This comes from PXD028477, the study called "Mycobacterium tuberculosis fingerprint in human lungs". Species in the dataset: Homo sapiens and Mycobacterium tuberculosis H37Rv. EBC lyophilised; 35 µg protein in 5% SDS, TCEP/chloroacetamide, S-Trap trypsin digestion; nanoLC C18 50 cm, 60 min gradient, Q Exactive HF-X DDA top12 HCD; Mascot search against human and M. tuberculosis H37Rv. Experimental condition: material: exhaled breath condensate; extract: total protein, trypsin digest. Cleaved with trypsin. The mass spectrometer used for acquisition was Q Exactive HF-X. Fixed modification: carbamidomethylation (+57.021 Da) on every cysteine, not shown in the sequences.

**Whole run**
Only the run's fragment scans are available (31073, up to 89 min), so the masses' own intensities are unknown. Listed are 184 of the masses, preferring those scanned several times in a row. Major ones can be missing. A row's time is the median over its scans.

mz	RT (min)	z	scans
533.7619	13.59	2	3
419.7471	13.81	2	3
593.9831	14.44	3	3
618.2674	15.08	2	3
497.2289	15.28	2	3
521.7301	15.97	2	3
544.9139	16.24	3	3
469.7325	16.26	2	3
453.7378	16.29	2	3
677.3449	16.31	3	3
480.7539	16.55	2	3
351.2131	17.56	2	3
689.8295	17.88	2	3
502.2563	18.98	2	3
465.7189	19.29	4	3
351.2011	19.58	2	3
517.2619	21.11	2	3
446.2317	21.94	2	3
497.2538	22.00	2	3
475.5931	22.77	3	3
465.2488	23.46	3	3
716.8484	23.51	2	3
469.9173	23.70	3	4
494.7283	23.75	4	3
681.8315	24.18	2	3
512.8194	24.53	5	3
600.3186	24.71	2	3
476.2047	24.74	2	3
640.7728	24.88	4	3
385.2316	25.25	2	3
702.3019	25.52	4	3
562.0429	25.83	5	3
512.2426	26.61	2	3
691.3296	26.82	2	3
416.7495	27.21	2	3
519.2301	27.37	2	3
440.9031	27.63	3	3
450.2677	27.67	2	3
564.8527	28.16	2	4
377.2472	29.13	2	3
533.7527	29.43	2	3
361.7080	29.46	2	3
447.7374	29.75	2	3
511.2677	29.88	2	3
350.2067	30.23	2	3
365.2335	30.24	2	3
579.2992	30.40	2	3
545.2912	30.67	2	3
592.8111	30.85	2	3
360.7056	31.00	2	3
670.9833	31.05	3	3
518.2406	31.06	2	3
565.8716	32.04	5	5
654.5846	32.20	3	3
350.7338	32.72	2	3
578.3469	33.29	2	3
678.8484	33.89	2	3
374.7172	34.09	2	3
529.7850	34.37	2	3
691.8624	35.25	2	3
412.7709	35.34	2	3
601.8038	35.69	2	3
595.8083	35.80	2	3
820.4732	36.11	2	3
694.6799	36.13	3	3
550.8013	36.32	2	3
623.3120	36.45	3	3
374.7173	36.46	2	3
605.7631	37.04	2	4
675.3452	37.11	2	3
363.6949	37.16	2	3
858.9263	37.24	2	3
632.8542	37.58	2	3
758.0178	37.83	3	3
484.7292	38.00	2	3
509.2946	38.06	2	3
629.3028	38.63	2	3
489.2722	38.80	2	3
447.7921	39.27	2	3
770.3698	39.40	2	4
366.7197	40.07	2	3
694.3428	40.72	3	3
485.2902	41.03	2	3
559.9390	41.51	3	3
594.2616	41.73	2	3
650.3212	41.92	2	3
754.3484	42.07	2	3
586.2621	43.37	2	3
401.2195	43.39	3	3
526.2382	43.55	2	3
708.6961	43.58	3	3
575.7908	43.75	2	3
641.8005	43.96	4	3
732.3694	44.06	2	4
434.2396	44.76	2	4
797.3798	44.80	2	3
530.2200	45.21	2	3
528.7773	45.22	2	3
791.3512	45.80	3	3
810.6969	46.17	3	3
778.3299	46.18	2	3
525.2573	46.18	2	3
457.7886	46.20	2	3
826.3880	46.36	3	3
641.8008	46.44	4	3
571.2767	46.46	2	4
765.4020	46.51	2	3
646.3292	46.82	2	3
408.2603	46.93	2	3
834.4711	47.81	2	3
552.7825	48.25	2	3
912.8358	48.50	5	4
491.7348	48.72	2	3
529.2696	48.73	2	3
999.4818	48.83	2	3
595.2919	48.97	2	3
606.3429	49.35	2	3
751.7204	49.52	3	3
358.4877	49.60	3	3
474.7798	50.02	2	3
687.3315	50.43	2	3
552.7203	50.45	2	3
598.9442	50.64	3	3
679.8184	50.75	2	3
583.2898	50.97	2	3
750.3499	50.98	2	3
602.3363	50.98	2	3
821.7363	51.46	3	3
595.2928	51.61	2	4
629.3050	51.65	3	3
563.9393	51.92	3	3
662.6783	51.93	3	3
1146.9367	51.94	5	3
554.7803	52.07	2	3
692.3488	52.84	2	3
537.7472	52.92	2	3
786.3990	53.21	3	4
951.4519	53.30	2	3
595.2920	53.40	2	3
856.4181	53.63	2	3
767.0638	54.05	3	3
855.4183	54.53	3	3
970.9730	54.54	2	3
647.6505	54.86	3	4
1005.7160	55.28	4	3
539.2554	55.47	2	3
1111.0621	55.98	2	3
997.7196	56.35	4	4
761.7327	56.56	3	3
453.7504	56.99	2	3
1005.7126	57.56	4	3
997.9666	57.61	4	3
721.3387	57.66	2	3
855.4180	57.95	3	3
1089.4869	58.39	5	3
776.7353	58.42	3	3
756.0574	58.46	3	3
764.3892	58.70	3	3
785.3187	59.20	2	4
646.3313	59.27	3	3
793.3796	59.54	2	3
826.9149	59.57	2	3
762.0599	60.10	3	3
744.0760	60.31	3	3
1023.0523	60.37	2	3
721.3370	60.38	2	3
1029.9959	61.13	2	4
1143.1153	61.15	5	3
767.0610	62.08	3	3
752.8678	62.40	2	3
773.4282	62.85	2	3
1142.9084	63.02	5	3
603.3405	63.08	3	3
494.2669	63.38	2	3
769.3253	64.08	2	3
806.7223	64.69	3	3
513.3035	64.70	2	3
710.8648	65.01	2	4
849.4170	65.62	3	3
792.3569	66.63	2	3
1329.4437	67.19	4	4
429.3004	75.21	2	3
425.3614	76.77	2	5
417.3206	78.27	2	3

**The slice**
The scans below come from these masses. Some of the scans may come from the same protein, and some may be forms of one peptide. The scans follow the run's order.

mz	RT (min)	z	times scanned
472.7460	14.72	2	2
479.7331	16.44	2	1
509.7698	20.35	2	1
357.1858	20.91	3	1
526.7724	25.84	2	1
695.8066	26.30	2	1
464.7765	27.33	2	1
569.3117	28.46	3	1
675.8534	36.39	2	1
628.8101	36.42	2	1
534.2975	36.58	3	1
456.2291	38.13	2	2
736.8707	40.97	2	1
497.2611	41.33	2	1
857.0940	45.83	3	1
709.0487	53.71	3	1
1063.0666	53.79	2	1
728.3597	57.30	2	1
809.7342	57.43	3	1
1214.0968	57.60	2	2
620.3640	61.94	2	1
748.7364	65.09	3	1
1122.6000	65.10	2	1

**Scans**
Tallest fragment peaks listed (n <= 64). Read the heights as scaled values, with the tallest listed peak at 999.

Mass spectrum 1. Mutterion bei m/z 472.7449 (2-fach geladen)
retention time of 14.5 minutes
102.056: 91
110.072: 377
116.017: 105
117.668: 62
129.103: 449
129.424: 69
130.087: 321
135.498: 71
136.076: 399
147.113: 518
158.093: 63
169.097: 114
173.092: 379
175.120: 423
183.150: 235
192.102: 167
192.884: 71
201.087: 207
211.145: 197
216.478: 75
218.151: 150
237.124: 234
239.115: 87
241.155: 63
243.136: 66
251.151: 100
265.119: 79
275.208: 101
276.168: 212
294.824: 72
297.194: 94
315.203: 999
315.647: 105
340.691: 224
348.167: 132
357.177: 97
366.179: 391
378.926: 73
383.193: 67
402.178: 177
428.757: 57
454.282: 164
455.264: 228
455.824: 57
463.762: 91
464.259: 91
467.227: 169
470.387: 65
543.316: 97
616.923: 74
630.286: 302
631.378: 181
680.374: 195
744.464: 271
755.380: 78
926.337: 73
Assignments:
ion	m/z
y1 +K	147.113
y2 +A	218.151
y3 +P	315.203
y5 +ID	543.316
y6 +H	680.374
y6 2+	340.691
b2 +YT	265.119
b3 +H	402.178
b5 +ID	630.286
b5 2+	315.647
y1-H2O	129.103
y1-NH3	130.087
y3-H2O	297.194
a2	237.124
internal PA	169.097
internal TH	239.115
internal HI	251.151
internal HID	366.179
internal THID	467.227
immonium H	110.072
immonium Y	136.076
Proposed sequence: YTHIDPAK (95%)
Protein: dCTP deaminase, dUMP-forming (dcd, P9WP17, Mycobacterium tuberculosis)

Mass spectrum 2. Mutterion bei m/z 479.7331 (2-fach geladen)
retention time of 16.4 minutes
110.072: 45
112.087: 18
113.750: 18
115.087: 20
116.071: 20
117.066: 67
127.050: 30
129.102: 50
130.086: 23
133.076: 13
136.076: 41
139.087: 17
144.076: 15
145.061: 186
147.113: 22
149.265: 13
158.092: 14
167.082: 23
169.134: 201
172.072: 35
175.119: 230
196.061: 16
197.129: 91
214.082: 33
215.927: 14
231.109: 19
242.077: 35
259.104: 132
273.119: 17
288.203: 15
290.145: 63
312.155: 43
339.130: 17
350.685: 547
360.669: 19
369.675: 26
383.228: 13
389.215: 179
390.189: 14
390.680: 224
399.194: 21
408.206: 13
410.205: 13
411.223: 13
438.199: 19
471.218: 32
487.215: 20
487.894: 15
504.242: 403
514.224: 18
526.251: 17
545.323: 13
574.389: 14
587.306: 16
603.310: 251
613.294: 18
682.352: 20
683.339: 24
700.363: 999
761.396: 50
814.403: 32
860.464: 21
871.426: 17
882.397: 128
Assignments:
ion	m/z
y1 +R	175.119
y2 +D	290.145
y3 +V	389.215
y4 +D	504.242
y5 +V	603.310
y6 +P	700.363
y6 2+	350.685
y7 +N	814.403
y8 +G	871.426
b2 +SG	145.061
b3 +N	259.104
y1-NH3	158.092
y2-NH3	273.119
y4-NH3	487.215
y6-H2O	682.352
y6-NH3	683.339
y7-NH3 2+	399.194
b2-H2O	127.050
b3-NH3	242.077
b4-NH3	339.130
b5-NH3	438.199
a2	117.066
a3	231.109
p-NH3 2+	471.218
internal GN-CO	144.076
internal PV-CO	169.134
internal GN	172.072
internal PV	197.129
internal PVD	312.155
internal PVDV	411.223
internal PVDVD	526.251
immonium R-NH3	112.087
Proposed sequence: SGNPVDVDR (99%)
Protein: Probable reductase (Rv1869c, P95146, Mycobacterium tuberculosis)

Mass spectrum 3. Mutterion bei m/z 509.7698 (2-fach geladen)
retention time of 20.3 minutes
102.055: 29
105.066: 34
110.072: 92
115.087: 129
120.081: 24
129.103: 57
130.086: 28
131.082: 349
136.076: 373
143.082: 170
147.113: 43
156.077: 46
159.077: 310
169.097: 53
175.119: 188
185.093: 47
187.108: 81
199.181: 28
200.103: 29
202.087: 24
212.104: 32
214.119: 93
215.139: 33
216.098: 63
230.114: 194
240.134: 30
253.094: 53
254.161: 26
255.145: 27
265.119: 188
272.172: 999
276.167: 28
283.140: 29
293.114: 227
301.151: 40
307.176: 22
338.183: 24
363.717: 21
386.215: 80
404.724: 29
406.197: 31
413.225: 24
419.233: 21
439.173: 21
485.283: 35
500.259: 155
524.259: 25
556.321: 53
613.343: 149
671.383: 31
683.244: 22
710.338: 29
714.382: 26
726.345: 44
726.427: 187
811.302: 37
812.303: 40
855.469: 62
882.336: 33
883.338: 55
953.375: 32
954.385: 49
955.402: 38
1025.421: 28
Assignments:
ion	m/z
y1 +R	175.119
y2 +T	276.167
y3 +H	413.225
y4 +S	500.259
y5 +L	613.343
y5 2+	307.176
y6 +L	726.427
y6 2+	363.717
y7 +E	855.469
b2 +YE	293.114
b3 +L	406.197
y7-H2O 2+	419.233
a2	265.119
internal LSH	338.183
immonium E	102.055
immonium H	110.072
immonium Y	136.076
Proposed sequence: YELLSHTR (99%)
Protein: UPF0182 protein Rv3193c (Rv3193c, P9WFL3, Mycobacterium tuberculosis)
Probable second peptide in the scan: SAAAAAGADEWHDPR, 3+, precursor 508.90. Ions: b2 159.077, b3 230.114, y2 272.172, b4 301.151, y4 524.259, y5 710.338

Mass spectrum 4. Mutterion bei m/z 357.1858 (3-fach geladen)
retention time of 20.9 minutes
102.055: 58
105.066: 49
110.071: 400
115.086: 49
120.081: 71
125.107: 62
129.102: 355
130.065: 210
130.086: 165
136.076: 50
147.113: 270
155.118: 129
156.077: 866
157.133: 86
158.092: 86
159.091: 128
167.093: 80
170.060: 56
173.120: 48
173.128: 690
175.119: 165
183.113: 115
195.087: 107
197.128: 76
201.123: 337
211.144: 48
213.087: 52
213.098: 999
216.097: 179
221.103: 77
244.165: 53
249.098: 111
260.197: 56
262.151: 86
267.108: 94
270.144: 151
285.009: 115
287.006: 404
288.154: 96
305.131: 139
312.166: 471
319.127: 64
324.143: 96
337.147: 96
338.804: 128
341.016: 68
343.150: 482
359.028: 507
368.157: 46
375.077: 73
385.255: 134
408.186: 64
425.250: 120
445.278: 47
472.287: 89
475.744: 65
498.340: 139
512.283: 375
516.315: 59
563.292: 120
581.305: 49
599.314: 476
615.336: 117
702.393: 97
Assignments:
ion	m/z
y1 +K	147.113
y2 +L	260.197
y4 +NA	445.278
y5 +A	516.315
y6 +W	702.393
b3 +TEH	368.157
y1-H2O	129.102
y1-NH3	130.086
y8-H2O 2+	475.744
b2-H2O	213.087
immonium E	102.055
immonium H	110.071
immonium W	159.091
Proposed sequence: TEHWANALK (90%)
Protein: Probable reductase (Rv1869c, P95146, Mycobacterium tuberculosis)

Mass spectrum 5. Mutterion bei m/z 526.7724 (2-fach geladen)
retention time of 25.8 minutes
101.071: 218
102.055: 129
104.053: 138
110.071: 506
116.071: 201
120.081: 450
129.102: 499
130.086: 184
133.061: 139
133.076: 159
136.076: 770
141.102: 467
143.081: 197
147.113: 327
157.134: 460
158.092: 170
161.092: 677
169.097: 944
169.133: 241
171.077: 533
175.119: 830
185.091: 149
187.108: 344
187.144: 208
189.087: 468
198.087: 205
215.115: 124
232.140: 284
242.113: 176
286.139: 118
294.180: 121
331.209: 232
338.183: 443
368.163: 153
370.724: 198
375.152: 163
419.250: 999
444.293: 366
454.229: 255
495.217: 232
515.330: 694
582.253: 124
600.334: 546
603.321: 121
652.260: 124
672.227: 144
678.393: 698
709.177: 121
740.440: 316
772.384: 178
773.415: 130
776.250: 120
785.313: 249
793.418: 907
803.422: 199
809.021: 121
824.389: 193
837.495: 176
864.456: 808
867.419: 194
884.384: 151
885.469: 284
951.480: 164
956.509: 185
Assignments:
ion	m/z
y1 +R	175.119
y2 +G	232.140
y3 +V	331.209
y4 +I	444.293
y5 +A	515.330
y6 +Y	678.393
y7 +D	793.418
y8 +A	864.456
b2 +TS	189.087
b4 +AD	375.152
y1-NH3	158.092
y2-NH3	215.115
b2-H2O	171.077
b3-H2O	242.113
a2	161.092
immonium Y	136.076
Proposed sequence: TSADYAIVGR (99%)
Protein: UPF0182 protein Rv3193c (Rv3193c, P9WFL3, Mycobacterium tuberculosis)

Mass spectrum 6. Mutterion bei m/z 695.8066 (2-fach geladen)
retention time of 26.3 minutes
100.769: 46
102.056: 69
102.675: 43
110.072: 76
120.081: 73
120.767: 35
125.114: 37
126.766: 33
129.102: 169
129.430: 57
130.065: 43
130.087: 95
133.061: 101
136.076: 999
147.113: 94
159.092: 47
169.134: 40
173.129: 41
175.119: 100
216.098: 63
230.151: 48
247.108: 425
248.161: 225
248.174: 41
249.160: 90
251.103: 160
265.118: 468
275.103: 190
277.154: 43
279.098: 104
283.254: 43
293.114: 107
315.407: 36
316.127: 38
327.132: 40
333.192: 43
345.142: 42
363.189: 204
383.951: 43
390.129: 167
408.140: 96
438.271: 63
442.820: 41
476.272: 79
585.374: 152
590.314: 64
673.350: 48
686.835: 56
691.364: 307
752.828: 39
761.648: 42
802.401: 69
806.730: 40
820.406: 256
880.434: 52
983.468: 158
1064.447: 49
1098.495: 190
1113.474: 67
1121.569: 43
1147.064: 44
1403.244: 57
Assignments:
ion	m/z
y1 +K	147.113
y2 +T	248.161
y3 +D	363.189
y4 +I	476.272
y5 +N	590.314
y6 +T	691.364
y7 +E	820.406
y8 +Y	983.468
y9 +D	1098.495
b2 +EY	293.114
b3 +D	408.140
y1-H2O	129.102
y1-NH3	130.087
y2-H2O	230.151
y6-H2O	673.350
y7-H2O	802.401
b2-H2O	275.103
b3-H2O	390.129
a1	102.056
a2	265.118
internal TN	216.098
internal YD-CO	251.103
internal YD	279.098
internal ETN-H2O	327.132
internal ETN	345.142
immonium Y	136.076
Proposed sequence: EYDYETNIDTK (99%)
Protein: UPF0182 protein Rv3193c (Rv3193c, P9WFL3, Mycobacterium tuberculosis)

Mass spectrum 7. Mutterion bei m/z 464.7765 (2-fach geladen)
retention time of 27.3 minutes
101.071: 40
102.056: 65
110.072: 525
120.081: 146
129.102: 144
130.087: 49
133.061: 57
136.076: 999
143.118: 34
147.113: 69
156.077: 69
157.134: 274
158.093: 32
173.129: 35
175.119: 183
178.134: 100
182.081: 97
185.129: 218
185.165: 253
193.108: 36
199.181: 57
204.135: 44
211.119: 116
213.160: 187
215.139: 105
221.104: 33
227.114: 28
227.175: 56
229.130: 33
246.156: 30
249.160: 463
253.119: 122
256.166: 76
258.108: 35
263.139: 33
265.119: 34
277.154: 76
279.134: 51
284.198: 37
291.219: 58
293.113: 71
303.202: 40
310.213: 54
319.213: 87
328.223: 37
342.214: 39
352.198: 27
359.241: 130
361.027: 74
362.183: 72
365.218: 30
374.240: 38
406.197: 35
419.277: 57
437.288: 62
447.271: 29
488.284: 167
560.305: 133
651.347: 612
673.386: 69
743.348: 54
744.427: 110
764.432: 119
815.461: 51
Assignments:
ion	m/z
y1 +K	147.113
y2 +G	204.135
y3 +V	303.202
y4 +A	374.240
y6 +GE	560.305
y7 +L	673.386
y8 +A	744.427
y9 +A	815.461
b2 +LA	185.129
b3 +A	256.166
y1-H2O	129.102
y1-NH3	130.087
b9-H2O	764.432
a2	157.134
immonium E	102.056
Proposed sequence: LAALGEAVGK (99%)
Protein: Probable reductase (Rv1869c, P95146, Mycobacterium tuberculosis)

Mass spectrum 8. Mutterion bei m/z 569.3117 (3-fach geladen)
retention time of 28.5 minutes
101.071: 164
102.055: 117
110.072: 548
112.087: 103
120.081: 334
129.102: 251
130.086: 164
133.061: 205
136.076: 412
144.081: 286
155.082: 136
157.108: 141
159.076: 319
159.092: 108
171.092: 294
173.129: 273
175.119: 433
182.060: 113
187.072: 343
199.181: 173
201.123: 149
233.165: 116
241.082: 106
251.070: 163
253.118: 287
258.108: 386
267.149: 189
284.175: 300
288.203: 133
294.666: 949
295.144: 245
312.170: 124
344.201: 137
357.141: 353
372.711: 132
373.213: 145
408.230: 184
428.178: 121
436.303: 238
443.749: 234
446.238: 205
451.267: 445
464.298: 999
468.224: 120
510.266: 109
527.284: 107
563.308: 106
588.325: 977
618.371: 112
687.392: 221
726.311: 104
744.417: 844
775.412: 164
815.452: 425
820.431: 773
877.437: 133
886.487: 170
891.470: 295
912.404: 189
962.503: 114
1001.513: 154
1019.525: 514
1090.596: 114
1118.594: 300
Assignments:
ion	m/z
y1 +R	175.119
y2 +L	288.203
y3 +Y	451.267
y4 +H	588.325
y4 2+	294.666
y5 +V	687.392
y5 2+	344.201
y6 +G	744.417
y6 2+	372.711
y7 +A	815.452
y7 2+	408.230
y8 +A	886.487
y8 2+	443.749
y9 +D	1001.513
y15 2+	775.412
b4	464.298
b6 +PG	618.371
b8 +SD	820.431
b9 +A	891.470
b9 2+	446.238
b10 +A	962.503
b11 +G	1019.525
b11 2+	510.266
b12 +V	1118.594
y1-H2O	157.108
a4	436.303
a12	1090.596
p-H2O 3+	563.308
internal PG	155.082
internal DA-CO	159.076
internal DA	187.072
internal DAA	258.108
internal PGSD	357.141
internal PGSDA	428.178
immonium H	110.072
immonium R-NH3	112.087
immonium Y	136.076
Proposed sequence: RPPIPGSDAAGVHYLR (99%)
Protein: Probable reductase (Rv1869c, P95146, Mycobacterium tuberculosis)

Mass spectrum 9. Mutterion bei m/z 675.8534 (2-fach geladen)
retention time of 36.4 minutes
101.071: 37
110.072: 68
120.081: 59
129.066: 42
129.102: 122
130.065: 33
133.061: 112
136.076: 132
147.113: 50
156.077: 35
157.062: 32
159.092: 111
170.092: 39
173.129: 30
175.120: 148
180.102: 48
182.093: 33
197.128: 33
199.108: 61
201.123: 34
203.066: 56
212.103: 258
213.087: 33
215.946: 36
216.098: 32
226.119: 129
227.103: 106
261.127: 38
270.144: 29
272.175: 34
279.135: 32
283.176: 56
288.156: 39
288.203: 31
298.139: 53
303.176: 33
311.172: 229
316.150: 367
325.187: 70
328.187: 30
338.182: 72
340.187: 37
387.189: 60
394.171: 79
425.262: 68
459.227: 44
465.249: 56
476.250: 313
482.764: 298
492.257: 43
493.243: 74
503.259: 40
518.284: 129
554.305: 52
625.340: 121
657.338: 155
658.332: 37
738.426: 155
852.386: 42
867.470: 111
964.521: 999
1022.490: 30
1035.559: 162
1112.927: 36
Assignments:
ion	m/z
y1 +R	175.120
y2 +L	288.203
y3 +H	425.262
y4 +E	554.305
y5 +A	625.340
y6 +L	738.426
y7 +E	867.470
y8 +P	964.521
y8 2+	482.764
y9 +A	1035.559
y9 2+	518.284
b2 +SD	203.066
b3 +I	316.150
b4 +A	387.189
b3-H2O	298.139
a3	288.156
internal PE-CO	199.108
internal PE	227.103
internal PEL	340.187
immonium H	110.072
Proposed sequence: SDIAPELAEHLR (99%)
Protein: UPF0182 protein Rv3193c (Rv3193c, P9WFL3, Mycobacterium tuberculosis)

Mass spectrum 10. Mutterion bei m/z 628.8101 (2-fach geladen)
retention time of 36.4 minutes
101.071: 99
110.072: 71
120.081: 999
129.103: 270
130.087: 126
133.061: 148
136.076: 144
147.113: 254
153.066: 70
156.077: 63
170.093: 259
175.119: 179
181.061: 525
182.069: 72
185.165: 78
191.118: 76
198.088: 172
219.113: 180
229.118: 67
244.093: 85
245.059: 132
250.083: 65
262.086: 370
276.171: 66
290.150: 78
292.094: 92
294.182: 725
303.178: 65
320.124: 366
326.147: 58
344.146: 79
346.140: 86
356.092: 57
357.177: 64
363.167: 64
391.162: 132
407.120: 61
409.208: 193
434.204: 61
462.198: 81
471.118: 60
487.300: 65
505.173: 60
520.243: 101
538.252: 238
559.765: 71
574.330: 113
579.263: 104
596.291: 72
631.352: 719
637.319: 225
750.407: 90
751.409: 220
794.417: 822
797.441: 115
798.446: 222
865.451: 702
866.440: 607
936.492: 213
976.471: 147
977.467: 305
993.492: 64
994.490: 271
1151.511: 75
Assignments:
ion	m/z
y1 +R	175.119
y2 +Q	303.178
y4 +AL	487.300
y5 +S	574.330
y6 +G	631.352
y7 +Y	794.417
y8 +A	865.451
y9 +A	936.492
b3 +GDF	320.124
b4 +A	391.162
b5 +A	462.198
a4	363.167
a5	434.204
internal FAA	290.150
immonium Q	101.071
immonium F	120.081
immonium Y	136.076
Proposed sequence: GDFAAYGSALQR with an M+1 precursor (99%)
Protein: UPF0182 protein Rv3193c (Rv3193c, P9WFL3, Mycobacterium tuberculosis)

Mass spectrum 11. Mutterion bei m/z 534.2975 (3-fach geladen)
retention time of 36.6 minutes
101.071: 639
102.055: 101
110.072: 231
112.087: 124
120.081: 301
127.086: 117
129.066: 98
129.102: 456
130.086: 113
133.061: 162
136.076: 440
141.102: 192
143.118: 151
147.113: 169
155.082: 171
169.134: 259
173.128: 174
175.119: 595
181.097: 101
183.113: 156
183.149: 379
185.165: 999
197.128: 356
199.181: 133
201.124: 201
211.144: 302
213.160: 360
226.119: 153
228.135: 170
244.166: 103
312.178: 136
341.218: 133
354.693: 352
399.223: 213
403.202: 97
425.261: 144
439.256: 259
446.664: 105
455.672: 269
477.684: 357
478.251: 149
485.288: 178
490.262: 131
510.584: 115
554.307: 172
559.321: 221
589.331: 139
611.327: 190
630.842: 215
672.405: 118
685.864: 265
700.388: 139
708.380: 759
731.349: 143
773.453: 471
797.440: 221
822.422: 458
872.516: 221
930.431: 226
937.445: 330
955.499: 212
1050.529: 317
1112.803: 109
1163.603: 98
Assignments:
ion	m/z
y1 +R	175.119
y2 +H	312.178
y3 +I	425.261
y4 +E	554.307
y5 +G	611.327
y6 +P	708.380
y6 2+	354.693
y7 +N	822.422
y8 +D	937.445
y9 +L	1050.529
y11 2+ +PL	630.842
b2 +IV	213.160
b3 +Q	341.218
y7-NH3 2+	403.202
y12-H2O 2+	685.864
a2	185.165
internal PLLD	439.256
immonium Q	101.071
immonium E	102.055
immonium H	110.072
immonium R-NH3	112.087
Proposed sequence: IVQPLLDNPGEIHR (99%)
Protein: Glucose-6-phosphate 1-dehydrogenase 1 (zwf1, P9WN71, Mycobacterium tuberculosis)
Probable second peptide in the scan: VPVTIVVGER, 2+, precursor 534.82. Ions: b2 197.128, y5 559.321, y6 672.405, y7 773.453, y8 872.516

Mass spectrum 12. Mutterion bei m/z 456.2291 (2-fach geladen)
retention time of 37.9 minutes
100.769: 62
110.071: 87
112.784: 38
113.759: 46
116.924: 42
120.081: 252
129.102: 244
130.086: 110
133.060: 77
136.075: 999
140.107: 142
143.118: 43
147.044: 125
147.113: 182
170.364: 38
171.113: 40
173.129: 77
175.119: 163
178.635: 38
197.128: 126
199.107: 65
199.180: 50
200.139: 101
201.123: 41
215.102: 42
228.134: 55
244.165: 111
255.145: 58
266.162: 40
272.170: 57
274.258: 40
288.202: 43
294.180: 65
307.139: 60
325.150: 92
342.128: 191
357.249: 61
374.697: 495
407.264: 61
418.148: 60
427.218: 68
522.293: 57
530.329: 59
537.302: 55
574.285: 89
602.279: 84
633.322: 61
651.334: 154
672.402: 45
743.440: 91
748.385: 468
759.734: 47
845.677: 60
Assignments:
ion	m/z
y1 +K	147.113
y2 +F	294.180
y3 +L	407.264
y4 +D	522.293
y5 +E	651.334
y6 +P	748.385
y6 2+	374.697
y1-H2O	129.102
y1-NH3	130.086
y5-H2O	633.322
internal PED	342.128
internal PEDLF	602.279
immonium F	120.081
immonium Y	136.075
Proposed sequence: YPEDLFK (99%)
Protein: UPF0182 protein Rv3193c (Rv3193c, P9WFL3, Mycobacterium tuberculosis)

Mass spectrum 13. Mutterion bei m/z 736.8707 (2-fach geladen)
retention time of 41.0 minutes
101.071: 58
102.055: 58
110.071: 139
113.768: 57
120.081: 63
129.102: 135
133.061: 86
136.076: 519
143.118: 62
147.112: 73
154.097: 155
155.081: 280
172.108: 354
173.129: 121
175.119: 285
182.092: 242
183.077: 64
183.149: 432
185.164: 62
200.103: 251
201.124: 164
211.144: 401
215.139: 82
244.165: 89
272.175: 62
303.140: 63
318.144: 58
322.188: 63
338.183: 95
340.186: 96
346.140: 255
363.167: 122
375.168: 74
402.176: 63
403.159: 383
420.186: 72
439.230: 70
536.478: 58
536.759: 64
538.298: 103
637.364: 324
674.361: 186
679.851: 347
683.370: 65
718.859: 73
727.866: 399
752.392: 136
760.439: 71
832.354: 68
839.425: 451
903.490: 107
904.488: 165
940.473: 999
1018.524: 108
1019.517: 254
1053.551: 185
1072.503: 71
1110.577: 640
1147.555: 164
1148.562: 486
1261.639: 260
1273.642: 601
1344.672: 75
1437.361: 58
Assignments:
ion	m/z
y1 +R	175.119
y2 +Y	338.183
y3 +T	439.230
y4 +V	538.298
y5 +V	637.364
y6 +D	752.392
y7 +S	839.425
y8 +T	940.473
y9 +L	1053.551
y10 +G	1110.577
y11 +Y	1273.642
y12 +A	1344.672
b2 +QA	200.103
b3 +Y	363.167
b4 +G	420.186
b2-H2O	182.092
b2-NH3	183.077
b3-NH3	346.140
b4-H2O	402.176
b4-NH3	403.159
a1	101.071
a2	172.108
p-H2O 2+	727.866
internal VT-CO	173.129
internal VT	201.124
internal LT	215.139
immonium Y	136.076
Proposed sequence: QAYGLTSDVVTYR (99%)
Protein: UPF0182 protein Rv3193c (Rv3193c, P9WFL3, Mycobacterium tuberculosis)

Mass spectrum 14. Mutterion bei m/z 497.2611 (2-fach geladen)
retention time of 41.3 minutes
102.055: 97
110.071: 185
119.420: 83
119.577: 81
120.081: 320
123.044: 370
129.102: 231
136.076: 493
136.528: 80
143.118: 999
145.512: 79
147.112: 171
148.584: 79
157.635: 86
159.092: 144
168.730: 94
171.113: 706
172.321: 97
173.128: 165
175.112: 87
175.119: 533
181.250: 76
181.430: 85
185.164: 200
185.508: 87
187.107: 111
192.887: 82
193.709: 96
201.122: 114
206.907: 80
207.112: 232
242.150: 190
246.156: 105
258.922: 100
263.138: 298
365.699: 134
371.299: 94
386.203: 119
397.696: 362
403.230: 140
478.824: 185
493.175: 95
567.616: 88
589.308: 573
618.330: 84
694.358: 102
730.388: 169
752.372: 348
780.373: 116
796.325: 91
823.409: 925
Assignments:
ion	m/z
y1 +R	175.119
y3 +LD	403.230
y4 +W	589.308
y5 +Y	752.372
y6 +A	823.409
b2 +AV	171.113
b3 +A	242.150
y3-NH3	386.203
a2	143.118
immonium Y	136.076
immonium W	159.092
Proposed sequence: AVAYWLDR (98%)
Protein: UPF0182 protein Rv3193c (Rv3193c, P9WFL3, Mycobacterium tuberculosis) (or a close relative)

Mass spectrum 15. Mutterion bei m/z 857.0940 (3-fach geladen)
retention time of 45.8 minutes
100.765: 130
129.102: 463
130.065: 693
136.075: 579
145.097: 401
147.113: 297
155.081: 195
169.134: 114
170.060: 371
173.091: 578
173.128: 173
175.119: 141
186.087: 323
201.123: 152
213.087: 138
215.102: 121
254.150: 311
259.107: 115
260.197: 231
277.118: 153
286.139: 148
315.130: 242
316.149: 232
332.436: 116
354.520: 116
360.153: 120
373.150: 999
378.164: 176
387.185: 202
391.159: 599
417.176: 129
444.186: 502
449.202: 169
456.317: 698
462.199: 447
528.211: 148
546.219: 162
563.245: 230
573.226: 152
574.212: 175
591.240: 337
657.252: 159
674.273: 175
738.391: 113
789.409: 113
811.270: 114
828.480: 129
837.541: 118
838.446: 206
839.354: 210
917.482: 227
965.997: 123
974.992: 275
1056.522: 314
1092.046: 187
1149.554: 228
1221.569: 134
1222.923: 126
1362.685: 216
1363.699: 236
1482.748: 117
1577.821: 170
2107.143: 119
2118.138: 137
Assignments:
ion	m/z
y1 +K	147.113
y2 +L	260.197
y4 +PV	456.317
y7 +EKD	828.480
y11	1362.685
y12 2+ +L	738.391
y14 2+ +VT	838.446
y16 2+ +GT	917.482
y17 2+ +D	974.992
y18 2+ +Y	1056.522
y19 2+ +A	1092.046
y20 2+ +D	1149.554
b2 +AT	173.091
b4 +VD	387.185
y1-H2O	129.102
y17-H2O 2+	965.997
b2-H2O	155.081
b3-H2O	254.150
a2	145.097
internal VDA	286.139
internal TVD	316.149
internal VDAY	449.202
immonium Y	136.075
y11 isotope	1363.699
Proposed sequence: ATVDAYDGTVTLYQQDEKDPVLK (99%)
Protein: UPF0182 protein Rv3193c (Rv3193c, P9WFL3, Mycobacterium tuberculosis)

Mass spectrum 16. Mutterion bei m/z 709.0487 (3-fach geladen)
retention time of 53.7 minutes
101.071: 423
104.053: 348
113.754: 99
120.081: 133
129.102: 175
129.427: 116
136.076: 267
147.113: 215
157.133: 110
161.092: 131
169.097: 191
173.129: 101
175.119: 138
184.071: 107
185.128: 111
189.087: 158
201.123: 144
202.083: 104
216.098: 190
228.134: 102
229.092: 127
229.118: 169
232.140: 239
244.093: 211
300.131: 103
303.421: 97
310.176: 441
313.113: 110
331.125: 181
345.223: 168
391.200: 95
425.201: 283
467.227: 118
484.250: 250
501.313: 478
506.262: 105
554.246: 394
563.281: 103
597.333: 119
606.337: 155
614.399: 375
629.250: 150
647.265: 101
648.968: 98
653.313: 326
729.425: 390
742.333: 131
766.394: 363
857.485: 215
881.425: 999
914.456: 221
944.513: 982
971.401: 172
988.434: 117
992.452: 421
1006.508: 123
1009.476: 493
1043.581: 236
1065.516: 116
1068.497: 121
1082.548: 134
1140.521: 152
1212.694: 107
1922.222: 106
Assignments:
ion	m/z
y1 +R	175.119
y2 +G	232.140
y3 +I	345.223
y5 +GV	501.313
y6 +L	614.399
y7 +D	729.425
y8 +Q	857.485
y9 +S	944.513
y10 +V	1043.581
y12 2+ +PA	606.337
b2 +LA	185.128
b5 +NNA	484.250
b6 +I	597.333
b9 +TTD	914.456
b11 +PA	1082.548
b5-NH3	467.227
b11-NH3	1065.516
a2	157.133
internal ANN	300.131
internal SQD-H2O	313.113
internal SQD	331.125
immonium Q	101.071
Proposed sequence: LANNAITTDPAVSQDLGVIGR (99%)
Protein: UPF0182 protein Rv3193c (Rv3193c, P9WFL3, Mycobacterium tuberculosis)
Probable second peptide in the scan: TSQNSELNNMQDLVEDYK, 3+, precursor 709.99. Ions: y1 147.113, b2 189.087, y2 310.176, y3 425.201, y4 554.246, b6 647.265, y5 653.313, y6 766.394, y7 881.425, b9 988.434, y8 1009.476, y9 1140.521

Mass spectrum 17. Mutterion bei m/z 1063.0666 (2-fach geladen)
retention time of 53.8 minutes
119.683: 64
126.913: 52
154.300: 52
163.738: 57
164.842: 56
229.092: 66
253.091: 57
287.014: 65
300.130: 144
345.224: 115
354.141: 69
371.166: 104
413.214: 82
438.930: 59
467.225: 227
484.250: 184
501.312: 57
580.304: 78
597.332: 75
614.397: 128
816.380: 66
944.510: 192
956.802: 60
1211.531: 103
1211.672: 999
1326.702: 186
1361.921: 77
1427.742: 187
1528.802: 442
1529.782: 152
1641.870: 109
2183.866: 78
The same neutral mass as scan 16, in a different charge state and at about the same time. Recurring here: scan 16's b5, b6, y3, y5, y6 and y9.
Assignments:
ion	m/z
y3 +IGR	345.224
y5 +GV	501.312
y6 +L	614.397
y9 +SQD	944.510
y12 +PAV	1211.672
y13 +D	1326.702
y14 +T	1427.742
y15 +T	1528.802
y16 +I	1641.870
b4	413.214
b5 +A	484.250
b6 +I	597.332
b5-NH3	467.225
b6-NH3	580.304
internal NN	229.092
internal ANN	300.130
internal ANNA	371.166
Proposed sequence: LANNAITTDPAVSQDLGVIGR (99%)
Protein: UPF0182 protein Rv3193c (Rv3193c, P9WFL3, Mycobacterium tuberculosis)

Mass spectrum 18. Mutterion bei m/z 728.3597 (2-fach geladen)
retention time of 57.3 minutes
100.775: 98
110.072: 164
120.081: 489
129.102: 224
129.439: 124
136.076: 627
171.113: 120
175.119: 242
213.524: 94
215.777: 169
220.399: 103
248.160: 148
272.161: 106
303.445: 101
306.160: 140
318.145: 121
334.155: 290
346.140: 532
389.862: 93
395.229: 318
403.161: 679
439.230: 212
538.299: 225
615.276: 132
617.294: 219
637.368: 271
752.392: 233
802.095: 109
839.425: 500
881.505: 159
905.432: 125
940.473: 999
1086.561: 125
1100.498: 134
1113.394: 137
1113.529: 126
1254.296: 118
Against scan 13, the neutral mass is about 17.02 Da lighter. Shared peaks include that scan's y1, y3, y4, y5, y6, y7 and y8. Moved by the same mass: that scan's b3 to 346.140, b4 to 403.161.
Assignments:
ion	m/z
y1 +R	175.119
y3 +TY	439.230
y4 +V	538.299
y5 +V	637.368
y6 +D	752.392
y7 +S	839.425
y8 +T	940.473
b3 +(pyro)-QAY	346.140
b4 +G	403.161
b6 +LT	617.294
a3	318.145
internal GL	171.113
internal GLT	272.161
immonium Y	136.076
Proposed sequence: (pyro)-QAYGLTSDVVTYR (99%)
Protein: UPF0182 protein Rv3193c (Rv3193c, P9WFL3, Mycobacterium tuberculosis)

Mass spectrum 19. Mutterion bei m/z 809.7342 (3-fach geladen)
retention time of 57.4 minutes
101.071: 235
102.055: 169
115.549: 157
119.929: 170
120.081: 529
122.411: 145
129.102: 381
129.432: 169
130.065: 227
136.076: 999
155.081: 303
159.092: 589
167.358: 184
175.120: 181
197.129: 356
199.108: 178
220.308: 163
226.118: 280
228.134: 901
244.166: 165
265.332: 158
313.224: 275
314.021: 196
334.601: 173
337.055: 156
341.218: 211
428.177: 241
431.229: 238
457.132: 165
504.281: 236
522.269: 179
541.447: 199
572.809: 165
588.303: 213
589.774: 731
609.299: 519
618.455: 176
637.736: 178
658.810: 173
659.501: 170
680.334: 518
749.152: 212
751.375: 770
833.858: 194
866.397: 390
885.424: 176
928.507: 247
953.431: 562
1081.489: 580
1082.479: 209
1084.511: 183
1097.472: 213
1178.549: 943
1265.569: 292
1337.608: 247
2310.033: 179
Assignments:
ion	m/z
y1 +R	175.120
y4 +SYP	522.269
y5 +S	609.299
y6 +A	680.334
y7 +A	751.375
y8 +D	866.397
y9 +S	953.431
y11 +GA	1081.489
y12 +P	1178.549
y12 2+	589.774
y13 +S	1265.569
b3 +GGL	228.134
b4 +L	341.218
b5 +Y	504.281
b9	928.507
a4	313.224
internal PG	155.081
internal PV	197.129
internal PGA	226.118
internal PGASD	428.177
internal PVYA	431.229
immonium E	102.055
immonium Y	136.076
Proposed sequence: GGLLYVEPVYASPGASDAASSYPR (99%)
Protein: UPF0182 protein Rv3193c (Rv3193c, P9WFL3, Mycobacterium tuberculosis)

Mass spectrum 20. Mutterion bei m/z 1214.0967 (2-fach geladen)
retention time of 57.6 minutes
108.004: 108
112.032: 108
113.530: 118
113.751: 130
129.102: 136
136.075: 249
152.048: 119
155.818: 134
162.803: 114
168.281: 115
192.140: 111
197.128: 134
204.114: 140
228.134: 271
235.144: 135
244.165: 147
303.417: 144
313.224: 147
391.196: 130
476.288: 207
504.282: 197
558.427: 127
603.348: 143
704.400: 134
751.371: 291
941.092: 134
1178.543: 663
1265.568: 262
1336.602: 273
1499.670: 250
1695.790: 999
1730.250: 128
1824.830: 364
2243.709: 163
Same neutral mass as scan 19, in a different charge state and at about the same time. Shared peaks include scan 19's b3, b5, y7, y12 and y13.
Assignments:
ion	m/z
y7	751.371
y12	1178.543
y13 +S	1265.568
y14 +A	1336.602
y15 +Y	1499.670
y17 +PV	1695.790
y18 +E	1824.830
b3 +GGL	228.134
b5 +LY	504.282
b6 +V	603.348
a5	476.288
internal PV	197.128
immonium Y	136.075
Proposed sequence: GGLLYVEPVYASPGASDAASSYPR (90%)
Protein: UPF0182 protein Rv3193c (Rv3193c, P9WFL3, Mycobacterium tuberculosis)

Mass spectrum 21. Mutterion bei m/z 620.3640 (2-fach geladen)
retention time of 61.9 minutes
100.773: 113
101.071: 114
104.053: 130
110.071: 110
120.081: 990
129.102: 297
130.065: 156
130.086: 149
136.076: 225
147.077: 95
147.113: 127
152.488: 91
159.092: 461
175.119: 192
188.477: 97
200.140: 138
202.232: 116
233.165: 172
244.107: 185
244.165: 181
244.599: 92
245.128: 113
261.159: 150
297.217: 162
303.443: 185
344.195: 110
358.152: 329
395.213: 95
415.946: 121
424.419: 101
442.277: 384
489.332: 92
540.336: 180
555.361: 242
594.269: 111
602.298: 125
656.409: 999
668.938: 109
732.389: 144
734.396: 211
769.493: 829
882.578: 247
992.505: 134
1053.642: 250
Assignments:
ion	m/z
y1 +R	175.119
y4 +PVA	442.277
y5 +L	555.361
y6 +T	656.409
y7 +L	769.493
y8 +L	882.578
y10 +GN	1053.642
b2 +WG	244.107
b3 +N	358.152
immonium W	159.092
Proposed sequence: WGNLLTLPVAR (99%)
Protein: UPF0182 protein Rv3193c (Rv3193c, P9WFL3, Mycobacterium tuberculosis)

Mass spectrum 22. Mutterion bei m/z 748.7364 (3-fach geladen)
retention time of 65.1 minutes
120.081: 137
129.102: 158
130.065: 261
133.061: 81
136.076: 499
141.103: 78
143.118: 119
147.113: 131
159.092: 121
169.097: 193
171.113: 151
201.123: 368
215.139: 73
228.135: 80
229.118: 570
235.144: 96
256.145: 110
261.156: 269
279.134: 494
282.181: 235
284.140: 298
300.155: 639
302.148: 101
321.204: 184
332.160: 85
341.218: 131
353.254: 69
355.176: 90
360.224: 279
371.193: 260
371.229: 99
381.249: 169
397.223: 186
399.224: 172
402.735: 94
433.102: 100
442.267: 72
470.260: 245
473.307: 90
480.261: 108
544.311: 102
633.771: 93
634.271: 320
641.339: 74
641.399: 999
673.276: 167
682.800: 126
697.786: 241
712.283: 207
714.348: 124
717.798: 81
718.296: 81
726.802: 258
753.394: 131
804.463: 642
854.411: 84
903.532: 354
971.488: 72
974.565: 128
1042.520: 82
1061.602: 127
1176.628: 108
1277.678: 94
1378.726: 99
Assignments:
ion	m/z
y1 +K	147.113
y2 +N	261.156
y3 +V	360.224
y4 +I	473.307
y6 +PA	641.399
y6 2+	321.204
y7 +Y	804.463
y7 2+	402.735
y8 +V	903.532
y9 +A	974.565
y10 +S	1061.602
y11 +D	1176.628
y12 +T	1277.678
y13 +T	1378.726
b2 +VE	229.118
b3 +A	300.155
b4 +V	399.224
b5 +A	470.260
b7 +PW	753.394
y1-H2O	129.102
a2	201.123
a4	371.229
a5	442.267
internal AP-CO	141.103
internal AV-CO	143.118
internal AP	169.097
internal AV	171.113
internal LT	215.139
internal PW-CO	256.145
internal PAI	282.181
internal PW	284.140
internal YPA	332.160
internal APW	355.176
internal EAVA	371.193
internal PAIV	381.249
internal PWL	397.223
internal PWLTTD	714.348
immonium Y	136.076
immonium W	159.092
Proposed sequence: VEAVAPWLTTDSAVYPAIVNK (99%)
Protein: UPF0182 protein Rv3193c (Rv3193c, P9WFL3, Mycobacterium tuberculosis)

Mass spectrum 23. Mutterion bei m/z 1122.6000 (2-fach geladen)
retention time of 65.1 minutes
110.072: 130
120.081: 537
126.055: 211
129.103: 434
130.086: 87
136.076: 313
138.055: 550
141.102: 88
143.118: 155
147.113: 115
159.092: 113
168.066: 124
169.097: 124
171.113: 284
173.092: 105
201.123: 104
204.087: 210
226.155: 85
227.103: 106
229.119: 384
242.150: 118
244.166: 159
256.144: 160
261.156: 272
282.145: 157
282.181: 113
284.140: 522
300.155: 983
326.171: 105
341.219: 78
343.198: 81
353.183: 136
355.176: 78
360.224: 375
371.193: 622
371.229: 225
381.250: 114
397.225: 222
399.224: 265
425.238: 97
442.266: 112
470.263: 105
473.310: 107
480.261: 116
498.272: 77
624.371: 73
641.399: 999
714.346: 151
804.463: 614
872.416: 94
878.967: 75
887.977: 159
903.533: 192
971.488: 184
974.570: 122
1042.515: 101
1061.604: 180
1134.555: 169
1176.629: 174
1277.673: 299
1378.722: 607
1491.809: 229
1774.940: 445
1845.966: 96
The same neutral mass as scan 22, in a different charge state and at about the same time. The peaks in common include that scan's y6, y7, y8, y9, y10, y11, y12 and y13.
Assignments:
ion	m/z
y1 +K	147.113
y2 +N	261.156
y3 +V	360.224
y4 +I	473.310
y6 +PA	641.399
y7 +Y	804.463
y8 +V	903.533
y9 +A	974.570
y10 +S	1061.604
y11 +D	1176.629
y12 +T	1277.673
y13 +T	1378.722
y14 +L	1491.809
y16 +PW	1774.940
y16 2+	887.977
y17 +A	1845.966
b2 +VE	229.119
b3 +A	300.155
b4 +V	399.224
b5 +A	470.263
y1-H2O	129.103
y1-NH3	130.086
y3-NH3	343.198
y6-NH3	624.371
y16-H2O 2+	878.967
b3-H2O	282.145
a2	201.123
a4	371.229
a5	442.266
internal AP-CO	141.102
internal AV-CO	143.118
internal AP	169.097
internal AV	171.113
internal AVA	242.150
internal PW-CO	256.144
internal PAI	282.181
internal PW	284.140
internal APW	355.176
internal EAVA	371.193
internal PAIV	381.250
internal PWL	397.225
internal PWLT	498.272
internal PWLTTD	714.346
immonium Y	136.076
immonium W	159.092
Proposed sequence: VEAVAPWLTTDSAVYPAIVNK (99%)
Protein: UPF0182 protein Rv3193c (Rv3193c, P9WFL3, Mycobacterium tuberculosis)

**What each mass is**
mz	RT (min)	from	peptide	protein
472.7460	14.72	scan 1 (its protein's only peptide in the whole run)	YTHIDPAK	dcd (rests on one peptide)
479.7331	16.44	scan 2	SGNPVDVDR	Probable reductase (P95146)
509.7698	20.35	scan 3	YELLSHTR	Rv3193c
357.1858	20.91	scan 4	TEHWANALK	Probable reductase (P95146)
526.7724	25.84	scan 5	TSADYAIVGR	Rv3193c
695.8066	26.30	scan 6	EYDYETNIDTK	Rv3193c
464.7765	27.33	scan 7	LAALGEAVGK	Probable reductase (P95146)
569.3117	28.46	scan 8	RPPIPGSDAAGVHYLR	Probable reductase (P95146)
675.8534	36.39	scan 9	SDIAPELAEHLR	Rv3193c
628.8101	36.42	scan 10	GDFAAYGSALQR with an M+1 precursor	Rv3193c
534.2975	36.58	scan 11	IVQPLLDNPGEIHR	zwf1
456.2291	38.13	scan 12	YPEDLFK	Rv3193c
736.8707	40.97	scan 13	QAYGLTSDVVTYR	Rv3193c
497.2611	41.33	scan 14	AVAYWLDR	Rv3193c (or a close relative)
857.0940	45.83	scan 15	ATVDAYDGTVTLYQQDEKDPVLK	Rv3193c
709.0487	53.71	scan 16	LANNAITTDPAVSQDLGVIGR	Rv3193c
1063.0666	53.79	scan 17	LANNAITTDPAVSQDLGVIGR	Rv3193c
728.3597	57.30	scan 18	(pyro)-QAYGLTSDVVTYR	Rv3193c
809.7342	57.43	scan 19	GGLLYVEPVYASPGASDAASSYPR	Rv3193c
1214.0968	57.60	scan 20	GGLLYVEPVYASPGASDAASSYPR	Rv3193c
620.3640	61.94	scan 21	WGNLLTLPVAR	Rv3193c
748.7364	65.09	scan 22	VEAVAPWLTTDSAVYPAIVNK	Rv3193c
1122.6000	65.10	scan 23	VEAVAPWLTTDSAVYPAIVNK	Rv3193c

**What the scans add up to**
- Scans 2, 4, 7 and 8: 4 peptides of Probable reductase (Rv1869c, P95146, Mycobacterium tuberculosis). These scans cover residues 116-131, 183-192, 295-303 and 389-397 of its 411 residues.
- Scans 3, 5, 6, 9, 10, 12, 13, 14, 15, 16, 17, 18, 19, 20, 21, 22 and 23: 13 peptides of UPF0182 protein Rv3193c (Rv3193c, P9WFL3, Mycobacterium tuberculosis). These scans cover residues 224-239, 333-345, 500-509, 515-525, 577-597, 650-672, 686-704, 805-825, 833-867 and 969-980 of its 992 residues. 1 of the peptides could also come from a close relative.